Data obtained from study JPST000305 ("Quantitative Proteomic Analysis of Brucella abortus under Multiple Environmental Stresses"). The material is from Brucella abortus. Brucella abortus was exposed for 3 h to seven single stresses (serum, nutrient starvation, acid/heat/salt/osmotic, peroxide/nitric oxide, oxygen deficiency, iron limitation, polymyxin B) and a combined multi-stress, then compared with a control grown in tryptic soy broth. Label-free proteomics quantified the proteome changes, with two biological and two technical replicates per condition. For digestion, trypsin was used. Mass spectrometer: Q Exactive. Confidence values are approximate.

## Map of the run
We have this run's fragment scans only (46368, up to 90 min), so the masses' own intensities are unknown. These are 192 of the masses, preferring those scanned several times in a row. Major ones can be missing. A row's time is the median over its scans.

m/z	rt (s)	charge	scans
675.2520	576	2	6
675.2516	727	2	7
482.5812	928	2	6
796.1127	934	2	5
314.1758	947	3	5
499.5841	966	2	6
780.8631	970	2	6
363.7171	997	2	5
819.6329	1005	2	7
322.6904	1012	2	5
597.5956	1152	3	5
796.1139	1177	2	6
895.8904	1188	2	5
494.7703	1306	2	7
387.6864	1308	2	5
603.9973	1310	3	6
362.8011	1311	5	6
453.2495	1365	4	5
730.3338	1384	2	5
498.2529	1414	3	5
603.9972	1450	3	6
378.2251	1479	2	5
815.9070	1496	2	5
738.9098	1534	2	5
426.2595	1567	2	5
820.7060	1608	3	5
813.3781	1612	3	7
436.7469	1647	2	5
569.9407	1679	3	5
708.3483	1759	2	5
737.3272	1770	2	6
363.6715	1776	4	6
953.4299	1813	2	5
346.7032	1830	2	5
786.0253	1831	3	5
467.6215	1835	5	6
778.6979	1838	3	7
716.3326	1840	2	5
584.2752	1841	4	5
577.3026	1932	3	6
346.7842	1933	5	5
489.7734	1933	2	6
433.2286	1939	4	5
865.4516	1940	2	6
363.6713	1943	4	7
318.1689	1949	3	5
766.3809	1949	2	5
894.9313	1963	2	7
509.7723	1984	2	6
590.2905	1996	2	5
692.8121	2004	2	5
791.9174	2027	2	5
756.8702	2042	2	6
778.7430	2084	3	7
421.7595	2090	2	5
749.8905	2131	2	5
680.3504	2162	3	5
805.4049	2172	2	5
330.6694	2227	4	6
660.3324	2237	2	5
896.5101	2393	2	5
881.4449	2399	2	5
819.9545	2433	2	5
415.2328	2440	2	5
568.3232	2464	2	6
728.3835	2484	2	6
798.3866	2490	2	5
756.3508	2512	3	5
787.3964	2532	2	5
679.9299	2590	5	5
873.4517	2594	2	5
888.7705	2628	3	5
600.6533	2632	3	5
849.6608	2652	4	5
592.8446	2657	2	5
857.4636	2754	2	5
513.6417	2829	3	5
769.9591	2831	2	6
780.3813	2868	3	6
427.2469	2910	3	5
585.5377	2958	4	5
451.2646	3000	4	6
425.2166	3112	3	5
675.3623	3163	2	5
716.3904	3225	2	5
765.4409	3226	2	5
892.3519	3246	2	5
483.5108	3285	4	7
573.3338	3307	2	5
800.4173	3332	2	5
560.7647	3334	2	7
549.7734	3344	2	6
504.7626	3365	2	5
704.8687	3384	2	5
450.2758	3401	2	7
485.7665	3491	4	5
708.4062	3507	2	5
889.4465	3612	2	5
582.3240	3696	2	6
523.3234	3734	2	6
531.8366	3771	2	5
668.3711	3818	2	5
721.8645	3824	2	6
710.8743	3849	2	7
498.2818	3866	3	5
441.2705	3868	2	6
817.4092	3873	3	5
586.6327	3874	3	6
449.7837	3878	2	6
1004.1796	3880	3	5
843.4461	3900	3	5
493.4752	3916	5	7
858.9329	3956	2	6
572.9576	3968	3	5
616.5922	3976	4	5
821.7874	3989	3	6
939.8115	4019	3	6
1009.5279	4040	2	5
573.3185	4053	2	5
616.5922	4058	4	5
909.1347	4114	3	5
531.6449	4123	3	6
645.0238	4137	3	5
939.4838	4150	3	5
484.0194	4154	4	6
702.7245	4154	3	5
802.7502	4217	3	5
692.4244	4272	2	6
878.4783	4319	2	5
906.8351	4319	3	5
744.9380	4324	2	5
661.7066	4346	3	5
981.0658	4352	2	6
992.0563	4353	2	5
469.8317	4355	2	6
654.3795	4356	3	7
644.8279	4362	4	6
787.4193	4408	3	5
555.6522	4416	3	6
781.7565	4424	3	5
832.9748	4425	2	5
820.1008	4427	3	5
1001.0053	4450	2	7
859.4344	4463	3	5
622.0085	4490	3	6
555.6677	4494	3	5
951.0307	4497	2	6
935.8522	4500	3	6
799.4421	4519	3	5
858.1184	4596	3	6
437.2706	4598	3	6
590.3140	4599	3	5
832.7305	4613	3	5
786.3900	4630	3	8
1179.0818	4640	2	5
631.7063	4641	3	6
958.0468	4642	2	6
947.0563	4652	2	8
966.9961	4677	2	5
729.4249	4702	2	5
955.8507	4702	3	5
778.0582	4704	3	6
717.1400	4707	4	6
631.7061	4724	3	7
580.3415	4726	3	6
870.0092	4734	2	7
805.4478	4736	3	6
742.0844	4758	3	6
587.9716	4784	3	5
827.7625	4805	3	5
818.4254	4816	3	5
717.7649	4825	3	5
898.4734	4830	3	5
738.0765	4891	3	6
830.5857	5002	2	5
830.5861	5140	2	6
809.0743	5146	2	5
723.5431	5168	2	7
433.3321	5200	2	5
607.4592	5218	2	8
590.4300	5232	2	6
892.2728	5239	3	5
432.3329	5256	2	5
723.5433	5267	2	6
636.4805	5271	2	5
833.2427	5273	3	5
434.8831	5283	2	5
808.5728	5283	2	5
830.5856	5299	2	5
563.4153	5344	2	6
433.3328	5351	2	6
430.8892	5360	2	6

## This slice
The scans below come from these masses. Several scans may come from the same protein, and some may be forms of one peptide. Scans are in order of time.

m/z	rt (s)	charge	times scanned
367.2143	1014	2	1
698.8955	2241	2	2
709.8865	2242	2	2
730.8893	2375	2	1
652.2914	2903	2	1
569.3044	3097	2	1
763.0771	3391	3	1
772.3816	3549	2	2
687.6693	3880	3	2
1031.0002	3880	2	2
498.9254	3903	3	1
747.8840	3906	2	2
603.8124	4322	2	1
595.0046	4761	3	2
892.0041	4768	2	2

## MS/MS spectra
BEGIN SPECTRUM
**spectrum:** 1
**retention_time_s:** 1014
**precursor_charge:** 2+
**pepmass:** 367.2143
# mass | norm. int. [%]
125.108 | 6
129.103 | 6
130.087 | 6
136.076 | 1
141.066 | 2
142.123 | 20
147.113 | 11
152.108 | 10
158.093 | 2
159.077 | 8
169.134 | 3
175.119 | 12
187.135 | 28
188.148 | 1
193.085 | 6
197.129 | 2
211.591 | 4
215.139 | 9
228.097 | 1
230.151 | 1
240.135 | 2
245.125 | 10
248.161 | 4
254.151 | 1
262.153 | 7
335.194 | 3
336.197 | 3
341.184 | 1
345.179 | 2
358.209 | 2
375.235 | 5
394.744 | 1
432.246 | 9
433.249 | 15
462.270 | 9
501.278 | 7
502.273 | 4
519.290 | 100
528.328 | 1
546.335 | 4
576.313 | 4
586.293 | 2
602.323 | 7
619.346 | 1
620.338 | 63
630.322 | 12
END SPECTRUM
Candidates, best first:
#1 LTGSISR, firm, 99%
Source protein: Protein RecA (recA, P0DN85)
Fragment matches:
- 175.119: y(1)+
- 262.153: y(2)+
- 375.235: y(3)+
- 462.270: y(4)+
- 519.290: y(5)+
- 620.338: y(6)+
- 215.139: b(2)+
- 158.093: y(1)-NH3+
- 245.125: y(2)-NH3+
- 501.278: y(5)-H2O+
- 602.323: y(6)-H2O+
- 197.129: b(2)-H2O+
- 254.151: b(3)-H2O+
- 341.184: b(4)-H2O+
- 358.209: precursor-H2O++
- 141.066: internal-TG-H2O
- 159.077: internal-TG
- 345.179: internal-GSIS

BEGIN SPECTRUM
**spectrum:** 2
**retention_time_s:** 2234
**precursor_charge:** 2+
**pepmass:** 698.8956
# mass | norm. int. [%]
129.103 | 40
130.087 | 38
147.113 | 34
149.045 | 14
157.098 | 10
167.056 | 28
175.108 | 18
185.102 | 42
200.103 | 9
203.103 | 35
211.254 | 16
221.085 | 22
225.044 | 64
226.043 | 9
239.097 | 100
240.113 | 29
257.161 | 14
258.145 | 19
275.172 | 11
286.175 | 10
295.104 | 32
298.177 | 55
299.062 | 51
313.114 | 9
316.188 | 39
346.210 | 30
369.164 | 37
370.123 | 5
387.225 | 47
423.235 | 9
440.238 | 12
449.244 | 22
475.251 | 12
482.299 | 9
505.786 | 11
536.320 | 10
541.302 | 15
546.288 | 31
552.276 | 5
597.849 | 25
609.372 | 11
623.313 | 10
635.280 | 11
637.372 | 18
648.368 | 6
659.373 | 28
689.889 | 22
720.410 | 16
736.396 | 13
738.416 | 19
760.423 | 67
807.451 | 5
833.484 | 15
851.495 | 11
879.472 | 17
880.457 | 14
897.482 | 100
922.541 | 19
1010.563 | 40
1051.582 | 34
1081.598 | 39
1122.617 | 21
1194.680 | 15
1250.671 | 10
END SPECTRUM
Candidates, best first:
#1 TTLALHTIAEAQK, firm, 99%
Source protein: Protein RecA (recA, P0DN85)
Fragment matches:
- 147.113: y(1)+
- 275.172: y(2)+
- 346.210: y(3)+
- 475.251: y(4)+
- 546.288: y(5)+
- 659.373: y(6)+
- 760.423: y(7)+
- 897.482: y(8)+
- 449.244: y(8)++
- 1010.563: y(9)+
- 505.786: y(9)++
- 1081.598: y(10)+
- 541.302: y(10)++
- 1194.680: y(11)+
- 597.849: y(11)++
- 648.368: y(12)++
- 203.103: b(2)+
- 316.188: b(3)+
- 387.225: b(4)+
- 637.372: b(6)+
- 738.416: b(7)+
- 851.495: b(8)+
- 922.541: b(9)+
- 1051.582: b(10)+
- 1122.617: b(11)+
- 1250.671: b(12)+
- 129.103: y(1)-H2O+
- 130.087: y(1)-NH3+
- 257.161: y(2)-H2O+
- 258.145: y(2)-NH3+
- 879.472: y(8)-H2O+
- 880.457: y(8)-NH3+
- 440.238: y(8)-H2O++
- 298.177: b(3)-H2O+
- 482.299: b(5)-H2O+
- 720.410: b(7)-H2O+
- 833.484: b(8)-H2O+
- 175.108: a(2)+
- 609.372: a(6)+
- 689.889: precursor-H2O++
- 200.103: internal-AQ
- 286.175: internal-TLA
- 423.235: internal-ALHT

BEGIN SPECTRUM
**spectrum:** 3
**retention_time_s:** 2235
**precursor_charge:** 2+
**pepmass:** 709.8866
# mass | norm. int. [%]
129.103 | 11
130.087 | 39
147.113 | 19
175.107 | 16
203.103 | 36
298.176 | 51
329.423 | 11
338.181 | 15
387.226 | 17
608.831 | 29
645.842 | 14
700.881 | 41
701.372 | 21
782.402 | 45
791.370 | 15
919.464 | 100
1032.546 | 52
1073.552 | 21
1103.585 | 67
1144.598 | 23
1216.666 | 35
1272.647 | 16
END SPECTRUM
Against scan 2, this peptide measures about 21.98 Da heavier. Recurring here: that scan's b(2)+, b(4)+ and y(1)+. Moved by the same mass: scan 2's b(10)+ to 1073.552, b(11)+ to 1144.598, b(12)+ to 1272.647, y(7)+ to 782.402, y(8)+ to 919.464.
Candidates, best first:
#1 TTLALHTIAEAQK and a sodium ion in place of a proton (+21.982 Da), position not fixed by the fragments, good, 90%
Source protein: Protein RecA (recA, P0DN85)
Fragment matches:
- 147.113: y(1)+
- 782.402: y(7)+
- 919.464: y(8)+
- 1032.546: y(9)+
- 1103.585: y(10)+
- 1216.666: y(11)+
- 608.831: y(11)++
- 203.103: b(2)+
- 387.226: b(4)+
- 1073.552: b(10)+
- 1144.598: b(11)+
- 1272.647: b(12)+
- 129.103: y(1)-H2O+
- 130.087: y(1)-NH3+
- 298.176: b(3)-H2O+
- 175.107: a(2)+
- 700.881: precursor-H2O++
- 701.372: precursor-NH3++

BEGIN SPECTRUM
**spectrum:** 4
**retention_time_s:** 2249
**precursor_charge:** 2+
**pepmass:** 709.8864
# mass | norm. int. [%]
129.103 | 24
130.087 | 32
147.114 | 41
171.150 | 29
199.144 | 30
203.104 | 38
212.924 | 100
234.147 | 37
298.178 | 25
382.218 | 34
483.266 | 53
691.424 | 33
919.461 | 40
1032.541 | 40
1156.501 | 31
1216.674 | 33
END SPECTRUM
Candidates, best first:
#1 TTLALHTIAEAQK and a sodium ion in place of a proton (+21.982 Da), position not fixed by the fragments, tentative, 40%
#2 something else, tentative, 60%
Source protein: Protein RecA (recA, P0DN85), if the peptide is right
Fragment matches:
- 147.114: y(1)+
- 919.461: y(8)+
- 1032.541: y(9)+
- 1216.674: y(11)+
- 203.104: b(2)+
- 129.103: y(1)-H2O+
- 130.087: y(1)-NH3+
- 298.178: b(3)-H2O+

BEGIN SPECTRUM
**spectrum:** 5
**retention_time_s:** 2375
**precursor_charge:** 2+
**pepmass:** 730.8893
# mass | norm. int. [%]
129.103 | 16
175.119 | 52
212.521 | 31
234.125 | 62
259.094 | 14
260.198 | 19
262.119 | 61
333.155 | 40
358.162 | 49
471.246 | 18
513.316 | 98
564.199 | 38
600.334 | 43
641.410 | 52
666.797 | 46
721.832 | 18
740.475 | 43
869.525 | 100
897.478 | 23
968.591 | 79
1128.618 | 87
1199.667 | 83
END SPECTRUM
Candidates, best first:
#1 NFAC[Carbamidomethyl]VEVKPQIR, firm, 99%
Source protein: DUF5655 domain-containing protein (BruAb2_0387, Q578W8)
Fragment matches:
- 175.119: y(1)+
- 513.316: y(4)+
- 641.410: y(5)+
- 740.475: y(6)+
- 869.525: y(7)+
- 968.591: y(8)+
- 1128.618: y(9)+
- 1199.667: y(10)+
- 600.334: y(10)++
- 262.119: b(2)+
- 333.155: b(3)+
- 234.125: a(2)+

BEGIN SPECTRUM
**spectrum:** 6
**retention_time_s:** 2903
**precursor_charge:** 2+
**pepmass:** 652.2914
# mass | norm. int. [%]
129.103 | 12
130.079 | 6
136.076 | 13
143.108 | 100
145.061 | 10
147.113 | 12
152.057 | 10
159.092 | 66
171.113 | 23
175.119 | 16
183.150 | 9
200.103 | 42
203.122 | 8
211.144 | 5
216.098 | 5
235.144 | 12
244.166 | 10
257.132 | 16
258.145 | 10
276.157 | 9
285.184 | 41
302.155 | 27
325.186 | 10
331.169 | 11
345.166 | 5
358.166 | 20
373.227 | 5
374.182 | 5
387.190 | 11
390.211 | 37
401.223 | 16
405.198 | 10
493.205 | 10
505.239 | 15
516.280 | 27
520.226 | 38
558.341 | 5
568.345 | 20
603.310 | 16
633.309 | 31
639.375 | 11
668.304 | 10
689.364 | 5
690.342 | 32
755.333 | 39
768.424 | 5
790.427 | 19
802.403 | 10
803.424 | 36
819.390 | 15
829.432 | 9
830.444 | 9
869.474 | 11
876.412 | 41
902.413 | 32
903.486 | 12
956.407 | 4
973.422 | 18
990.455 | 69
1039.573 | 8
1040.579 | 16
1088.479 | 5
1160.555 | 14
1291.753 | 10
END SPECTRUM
Candidates, best first:
#1 SGAWFSYN[Deamidated]SQR, firm, 99%
Source protein: Protein RecA (recA, P0DN85)
Fragment matches:
- 175.119: y(1)+
- 390.211: y(3)+
- 505.239: y(4)+
- 668.304: y(5)+
- 755.333: y(6)+
- 902.413: y(7)+
- 1088.479: y(8)+
- 145.061: b(2)+
- 216.098: b(3)+
- 136.076: imm Y
- 159.092: imm W

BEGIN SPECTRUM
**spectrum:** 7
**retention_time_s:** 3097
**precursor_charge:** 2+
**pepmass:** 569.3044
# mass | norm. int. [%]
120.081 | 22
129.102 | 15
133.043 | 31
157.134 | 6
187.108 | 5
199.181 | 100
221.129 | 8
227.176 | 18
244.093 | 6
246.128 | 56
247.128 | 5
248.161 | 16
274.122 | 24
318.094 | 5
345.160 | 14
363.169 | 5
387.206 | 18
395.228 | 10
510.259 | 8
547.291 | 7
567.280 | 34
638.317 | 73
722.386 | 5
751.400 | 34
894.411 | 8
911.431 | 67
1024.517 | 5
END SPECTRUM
Candidates, best first:
#1 LIC[Carbamidomethyl]IAGDFTK, firm, 99%
Source protein: DUF5655 domain-containing protein (BruAb2_0387, Q578W8)
Fragment matches:
- 248.161: y(2)+
- 395.228: y(3)+
- 510.259: y(4)+
- 567.280: y(5)+
- 638.317: y(6)+
- 751.400: y(7)+
- 911.431: y(8)+
- 1024.517: y(9)+
- 227.176: b(2)+
- 387.206: b(3)+
- 129.102: y(1)-H2O+
- 894.411: y(8)-NH3+
- 199.181: a(2)+
- 244.093: internal-AGD
- 246.128: internal-IC[Carbamidomethyl]-CO
- 274.122: internal-IC[Carbamidomethyl]
- 345.160: internal-C[Carbamidomethyl]IA
- 120.081: imm F
- 133.043: imm C(cam)

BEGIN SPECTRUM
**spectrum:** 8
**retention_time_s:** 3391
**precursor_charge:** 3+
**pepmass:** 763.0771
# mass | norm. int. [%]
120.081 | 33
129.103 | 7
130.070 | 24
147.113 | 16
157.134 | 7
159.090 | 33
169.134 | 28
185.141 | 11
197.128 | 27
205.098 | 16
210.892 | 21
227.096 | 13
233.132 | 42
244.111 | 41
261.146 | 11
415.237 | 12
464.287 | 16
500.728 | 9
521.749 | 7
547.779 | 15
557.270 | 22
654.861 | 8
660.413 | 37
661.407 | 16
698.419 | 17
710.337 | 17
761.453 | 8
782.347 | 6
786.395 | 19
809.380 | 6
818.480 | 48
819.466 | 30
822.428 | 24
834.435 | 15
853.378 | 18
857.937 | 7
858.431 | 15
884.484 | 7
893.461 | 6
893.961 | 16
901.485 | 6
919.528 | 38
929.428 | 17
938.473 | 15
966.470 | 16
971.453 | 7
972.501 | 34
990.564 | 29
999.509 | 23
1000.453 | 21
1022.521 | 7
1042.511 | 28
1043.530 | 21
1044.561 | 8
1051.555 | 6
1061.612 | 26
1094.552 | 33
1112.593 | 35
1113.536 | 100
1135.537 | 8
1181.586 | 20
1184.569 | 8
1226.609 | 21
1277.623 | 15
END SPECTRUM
Candidates, best first: no reliable match

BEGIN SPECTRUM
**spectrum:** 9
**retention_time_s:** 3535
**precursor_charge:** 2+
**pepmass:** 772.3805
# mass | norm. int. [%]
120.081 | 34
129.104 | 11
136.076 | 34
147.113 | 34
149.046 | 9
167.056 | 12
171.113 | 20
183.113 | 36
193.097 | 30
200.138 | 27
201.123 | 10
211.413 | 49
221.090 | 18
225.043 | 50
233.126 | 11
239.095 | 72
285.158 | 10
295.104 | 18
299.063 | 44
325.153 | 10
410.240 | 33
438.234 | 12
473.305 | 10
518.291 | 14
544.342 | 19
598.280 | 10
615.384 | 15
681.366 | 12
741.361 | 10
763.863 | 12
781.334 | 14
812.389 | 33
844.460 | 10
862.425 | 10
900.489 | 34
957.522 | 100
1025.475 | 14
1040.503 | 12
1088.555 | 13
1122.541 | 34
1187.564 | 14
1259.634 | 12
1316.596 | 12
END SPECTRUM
Candidates, best first:
#1 QVEFDIMYGAGVSK, good, 85%
#2 something else, speculative, 15%
Source protein: Protein RecA (recA, P0DN85)
Fragment matches:
- 147.113: y(1)+
- 518.291: y(6)+
- 681.366: y(7)+
- 812.389: y(8)+
- 1040.503: y(10)+
- 1187.564: y(11)+
- 1316.596: y(12)+
- 200.138: a(2)+
- 763.863: precursor-NH3++
- 120.081: imm F
- 136.076: imm Y

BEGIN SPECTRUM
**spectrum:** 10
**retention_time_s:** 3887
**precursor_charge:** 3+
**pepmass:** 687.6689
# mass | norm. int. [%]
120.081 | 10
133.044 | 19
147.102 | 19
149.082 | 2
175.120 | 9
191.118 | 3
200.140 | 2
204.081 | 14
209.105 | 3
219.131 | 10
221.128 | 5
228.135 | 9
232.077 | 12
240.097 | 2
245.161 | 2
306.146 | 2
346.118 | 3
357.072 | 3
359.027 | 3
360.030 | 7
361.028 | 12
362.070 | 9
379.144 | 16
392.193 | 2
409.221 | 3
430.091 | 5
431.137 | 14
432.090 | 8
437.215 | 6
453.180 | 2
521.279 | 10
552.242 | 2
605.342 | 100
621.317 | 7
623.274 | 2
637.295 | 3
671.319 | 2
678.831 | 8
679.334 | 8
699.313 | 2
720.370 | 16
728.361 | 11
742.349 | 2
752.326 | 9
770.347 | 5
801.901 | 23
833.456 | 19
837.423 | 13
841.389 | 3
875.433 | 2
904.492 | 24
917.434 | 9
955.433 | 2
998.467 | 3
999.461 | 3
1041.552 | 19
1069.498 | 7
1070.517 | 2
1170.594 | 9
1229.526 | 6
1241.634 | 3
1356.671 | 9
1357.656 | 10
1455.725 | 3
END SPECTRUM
Candidates, best first:
#1 GGIC[Carbamidomethyl]AFVDAEHALDPVYAR, firm, 99%
Source protein: Protein RecA (recA, P0DN85)
Fragment matches:
- 175.120: y(1)+
- 409.221: y(3)+
- 605.342: y(5)+
- 720.370: y(6)+
- 833.456: y(7)+
- 904.492: y(8)+
- 1041.552: y(9)+
- 521.279: y(9)++
- 1170.594: y(10)+
- 1241.634: y(11)+
- 621.317: y(11)++
- 1356.671: y(12)+
- 678.831: y(12)++
- 1455.725: y(13)+
- 728.361: y(13)++
- 801.901: y(14)++
- 837.423: y(15)++
- 917.434: y(16)++
- 228.135: b(3)+
- 671.319: b(13)++
- 392.193: y(3)-NH3+
- 200.140: a(3)+
- 204.081: internal-C[Carbamidomethyl]A-CO
- 209.105: internal-HA
- 232.077: internal-C[Carbamidomethyl]A
- 379.144: internal-C[Carbamidomethyl]AF
- 437.215: internal-HALD
- 120.081: imm F
- 133.044: imm C(cam)
- 679.334: y(12)++ M+1

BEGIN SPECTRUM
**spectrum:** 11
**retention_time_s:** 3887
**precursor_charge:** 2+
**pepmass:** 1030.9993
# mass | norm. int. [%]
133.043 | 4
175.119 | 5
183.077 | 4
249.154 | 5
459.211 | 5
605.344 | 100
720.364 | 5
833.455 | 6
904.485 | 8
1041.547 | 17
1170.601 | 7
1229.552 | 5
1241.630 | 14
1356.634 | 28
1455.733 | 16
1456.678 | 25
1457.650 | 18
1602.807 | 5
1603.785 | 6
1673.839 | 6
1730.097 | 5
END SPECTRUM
The same neutral mass as scan 10, in a different charge state and at about the same time. Shared peaks include scan 10's y(5)+, y(6)+, y(7)+, y(8)+, y(9)+, y(10)+, y(11)+ and y(13)+.
Candidates, best first:
#1 GGIC[Carbamidomethyl]AFVDAEHALDPVYAR, firm, 99%
Source protein: Protein RecA (recA, P0DN85)
Fragment matches:
- 175.119: y(1)+
- 605.344: y(5)+
- 720.364: y(6)+
- 833.455: y(7)+
- 904.485: y(8)+
- 1041.547: y(9)+
- 1170.601: y(10)+
- 1241.630: y(11)+
- 1356.634: y(12)+
- 1455.733: y(13)+
- 1602.807: y(14)+
- 1673.839: y(15)+
- 459.211: b(5)+
- 1456.678: b(14)+
- 133.043: imm C(cam)

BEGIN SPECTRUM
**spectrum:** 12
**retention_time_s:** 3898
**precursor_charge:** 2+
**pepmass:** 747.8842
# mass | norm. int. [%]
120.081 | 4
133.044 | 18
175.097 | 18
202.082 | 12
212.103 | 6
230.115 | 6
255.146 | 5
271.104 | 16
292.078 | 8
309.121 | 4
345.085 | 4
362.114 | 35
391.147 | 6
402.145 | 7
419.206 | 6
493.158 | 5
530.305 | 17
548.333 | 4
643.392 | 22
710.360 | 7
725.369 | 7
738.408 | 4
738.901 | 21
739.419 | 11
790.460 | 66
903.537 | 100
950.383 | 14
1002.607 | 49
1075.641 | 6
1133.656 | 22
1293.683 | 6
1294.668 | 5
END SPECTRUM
Candidates, best first:
#1 SNC[Carbamidomethyl]MVIFINQIR, firm, 99%
Source protein: Protein RecA (recA, P0DN85)
Fragment matches:
- 530.305: y(4)+
- 643.392: y(5)+
- 790.460: y(6)+
- 903.537: y(7)+
- 1002.607: y(8)+
- 1133.656: y(9)+
- 1293.683: y(10)+
- 202.082: b(2)+
- 362.114: b(3)+
- 493.158: b(4)+
- 345.085: b(3)-NH3+
- 292.078: internal-C[Carbamidomethyl]M
- 391.147: internal-C[Carbamidomethyl]MV
- 120.081: imm F
- 133.044: imm C(cam)

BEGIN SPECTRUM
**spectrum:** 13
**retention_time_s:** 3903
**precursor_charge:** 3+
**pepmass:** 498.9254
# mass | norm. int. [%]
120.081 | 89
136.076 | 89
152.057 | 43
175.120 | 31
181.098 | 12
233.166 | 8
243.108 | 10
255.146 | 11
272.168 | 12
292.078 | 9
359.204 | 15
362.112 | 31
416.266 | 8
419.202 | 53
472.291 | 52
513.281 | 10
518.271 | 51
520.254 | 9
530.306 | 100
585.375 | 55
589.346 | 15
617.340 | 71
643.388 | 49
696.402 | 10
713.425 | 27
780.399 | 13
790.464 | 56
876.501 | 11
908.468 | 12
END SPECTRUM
Same neutral mass as scan 12, in a different charge state and at about the same time. Shared peaks include scan 12's b(3)+, y(4)+, y(5)+ and y(6)+.
Candidates, best first:
#1 SNC[Carbamidomethyl]MVIFINQIR, firm, 99%
Source protein: Protein RecA (recA, P0DN85)
Fragment matches:
- 175.120: y(1)+
- 416.266: y(3)+
- 530.306: y(4)+
- 643.388: y(5)+
- 790.464: y(6)+
- 362.112: b(3)+
- 513.281: y(4)-NH3+
- 120.081: imm F
Looks chimeric with: RFDVVYQLLSPR (3+, m/z 498.28): y(3)+ 359.204, y(4)+ 472.291, b(4)+ 518.271, y(5)+ 585.375, b(5)+ 617.340, y(7)+ 876.501, b(7)+ 908.468

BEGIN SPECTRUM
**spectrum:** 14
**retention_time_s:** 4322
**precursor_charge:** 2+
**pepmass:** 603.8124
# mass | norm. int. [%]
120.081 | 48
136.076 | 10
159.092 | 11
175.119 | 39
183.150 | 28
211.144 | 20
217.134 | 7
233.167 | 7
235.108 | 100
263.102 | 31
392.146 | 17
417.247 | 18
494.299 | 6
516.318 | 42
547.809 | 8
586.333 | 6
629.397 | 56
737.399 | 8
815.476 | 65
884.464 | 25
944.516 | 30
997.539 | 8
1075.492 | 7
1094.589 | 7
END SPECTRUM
Candidates, best first:
#1 DFEWLVLER, firm, 99%
Source protein: DUF5655 domain-containing protein (BruAb2_0387, Q578W8)
Fragment matches:
- 175.119: y(1)+
- 417.247: y(3)+
- 516.318: y(4)+
- 629.397: y(5)+
- 815.476: y(6)+
- 944.516: y(7)+
- 263.102: b(2)+
- 392.146: b(3)+
- 235.108: a(2)+
- 120.081: imm F
- 159.092: imm W

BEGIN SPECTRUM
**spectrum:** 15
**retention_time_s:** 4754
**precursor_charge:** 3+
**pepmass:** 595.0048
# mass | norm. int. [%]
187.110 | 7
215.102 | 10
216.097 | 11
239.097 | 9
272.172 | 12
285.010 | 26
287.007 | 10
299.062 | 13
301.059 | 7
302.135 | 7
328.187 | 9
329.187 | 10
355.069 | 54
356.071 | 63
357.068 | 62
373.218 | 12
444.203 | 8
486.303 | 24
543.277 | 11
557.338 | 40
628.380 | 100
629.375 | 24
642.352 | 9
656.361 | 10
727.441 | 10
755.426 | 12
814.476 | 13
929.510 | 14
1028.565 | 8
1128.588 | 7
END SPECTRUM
Candidates, best first:
#1 SGAIDVLVVDSVAALTPR, firm, 99%
Source protein: Protein RecA (recA, P0DN85)
Fragment matches:
- 272.172: y(2)+
- 373.218: y(3)+
- 187.110: y(3)++
- 486.303: y(4)+
- 557.338: y(5)+
- 628.380: y(6)+
- 727.441: y(7)+
- 814.476: y(8)+
- 929.510: y(9)+
- 1028.565: y(10)+
- 216.097: b(3)+
- 329.187: b(4)+
- 444.203: b(5)+
- 543.277: b(6)+
- 656.361: b(7)+
- 755.426: b(8)+
- 215.102: internal-DV
- 302.135: internal-VDS
- 328.187: internal-IDV

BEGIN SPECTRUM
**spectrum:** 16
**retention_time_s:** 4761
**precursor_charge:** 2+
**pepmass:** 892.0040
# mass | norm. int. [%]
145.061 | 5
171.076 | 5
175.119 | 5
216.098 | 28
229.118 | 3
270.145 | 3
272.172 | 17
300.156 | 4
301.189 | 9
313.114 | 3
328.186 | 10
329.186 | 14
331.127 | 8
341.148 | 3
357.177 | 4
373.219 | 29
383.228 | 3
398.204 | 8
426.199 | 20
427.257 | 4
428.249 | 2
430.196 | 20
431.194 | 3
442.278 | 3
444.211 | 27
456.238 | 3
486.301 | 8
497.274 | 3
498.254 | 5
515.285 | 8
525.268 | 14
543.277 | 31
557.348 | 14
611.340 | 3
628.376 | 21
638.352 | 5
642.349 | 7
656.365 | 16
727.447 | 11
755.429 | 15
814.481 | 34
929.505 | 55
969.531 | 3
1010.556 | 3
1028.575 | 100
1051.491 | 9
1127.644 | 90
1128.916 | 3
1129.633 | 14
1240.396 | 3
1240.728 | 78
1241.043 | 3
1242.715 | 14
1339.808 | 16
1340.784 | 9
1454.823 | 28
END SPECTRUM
The same neutral mass as scan 15, at another charge and at about the same time. Recurring here: scan 15's y(3)+, y(4)+, y(5)+, y(6)+, y(7)+, y(8)+, y(9)+ and y(10)+.
Candidates, best first:
#1 SGAIDVLVVDSVAALTPR, firm, 99%
Source protein: Protein RecA (recA, P0DN85)
Fragment matches:
- 175.119: y(1)+
- 272.172: y(2)+
- 373.219: y(3)+
- 486.301: y(4)+
- 557.348: y(5)+
- 628.376: y(6)+
- 727.447: y(7)+
- 814.481: y(8)+
- 929.505: y(9)+
- 1028.575: y(10)+
- 1127.644: y(11)+
- 1240.728: y(12)+
- 1339.808: y(13)+
- 1454.823: y(14)+
- 145.061: b(2)+
- 216.098: b(3)+
- 329.186: b(4)+
- 444.211: b(5)+
- 543.277: b(6)+
- 656.365: b(7)+
- 755.429: b(8)+
- 969.531: b(10)+
- 1010.556: y(10)-H2O+
- 426.199: b(5)-H2O+
- 525.268: b(6)-H2O+
- 638.352: b(7)-H2O+
- 301.189: a(4)+
- 515.285: a(6)+
- 229.118: internal-ID
- 300.156: internal-AID
- 328.186: internal-IDV
- 357.177: internal-GAID
- 383.228: internal-ALTP
- 427.257: internal-DVLV

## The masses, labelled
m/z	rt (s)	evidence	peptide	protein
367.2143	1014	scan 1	LTGSISR	recA
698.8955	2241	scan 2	TTLALHTIAEAQK	recA
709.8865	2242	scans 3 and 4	TTLALHTIAEAQK + a sodium ion in place of a proton (+21.982 Da) (site open)	recA
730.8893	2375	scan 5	NFAC[Carbamidomethyl]VEVKPQIR	DUF5655 domain-containing protein (Q578W8)
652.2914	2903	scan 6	SGAWFSYN[Deamidated]SQR	recA
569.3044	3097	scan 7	LIC[Carbamidomethyl]IAGDFTK	DUF5655 domain-containing protein (Q578W8)
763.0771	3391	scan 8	not assigned	-
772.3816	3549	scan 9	QVEFDIMYGAGVSK	recA
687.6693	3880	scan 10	GGIC[Carbamidomethyl]AFVDAEHALDPVYAR	recA
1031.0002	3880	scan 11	GGIC[Carbamidomethyl]AFVDAEHALDPVYAR	recA
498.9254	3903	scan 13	SNC[Carbamidomethyl]MVIFINQIR	recA
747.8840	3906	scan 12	SNC[Carbamidomethyl]MVIFINQIR	recA
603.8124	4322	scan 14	DFEWLVLER	DUF5655 domain-containing protein (Q578W8)
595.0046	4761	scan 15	SGAIDVLVVDSVAALTPR	recA
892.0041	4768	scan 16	SGAIDVLVVDSVAALTPR	recA

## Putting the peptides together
- Scans 1, 2, 3, 6, 9, 10, 11, 12, 13, 15 and 16: 7 peptides of Protein RecA (recA, P0DN85). These scans cover residues 84-96, 98-116, 146-163, 189-207, 268-281 and 298-308 of its 361 residues. Scan 4 may belong here too.
- Scans 5, 7 and 14: 3 peptides of DUF5655 domain-containing protein (BruAb2_0387, Q578W8). These scans cover residues 98-106, 122-131 and 240-251 of its 309 residues.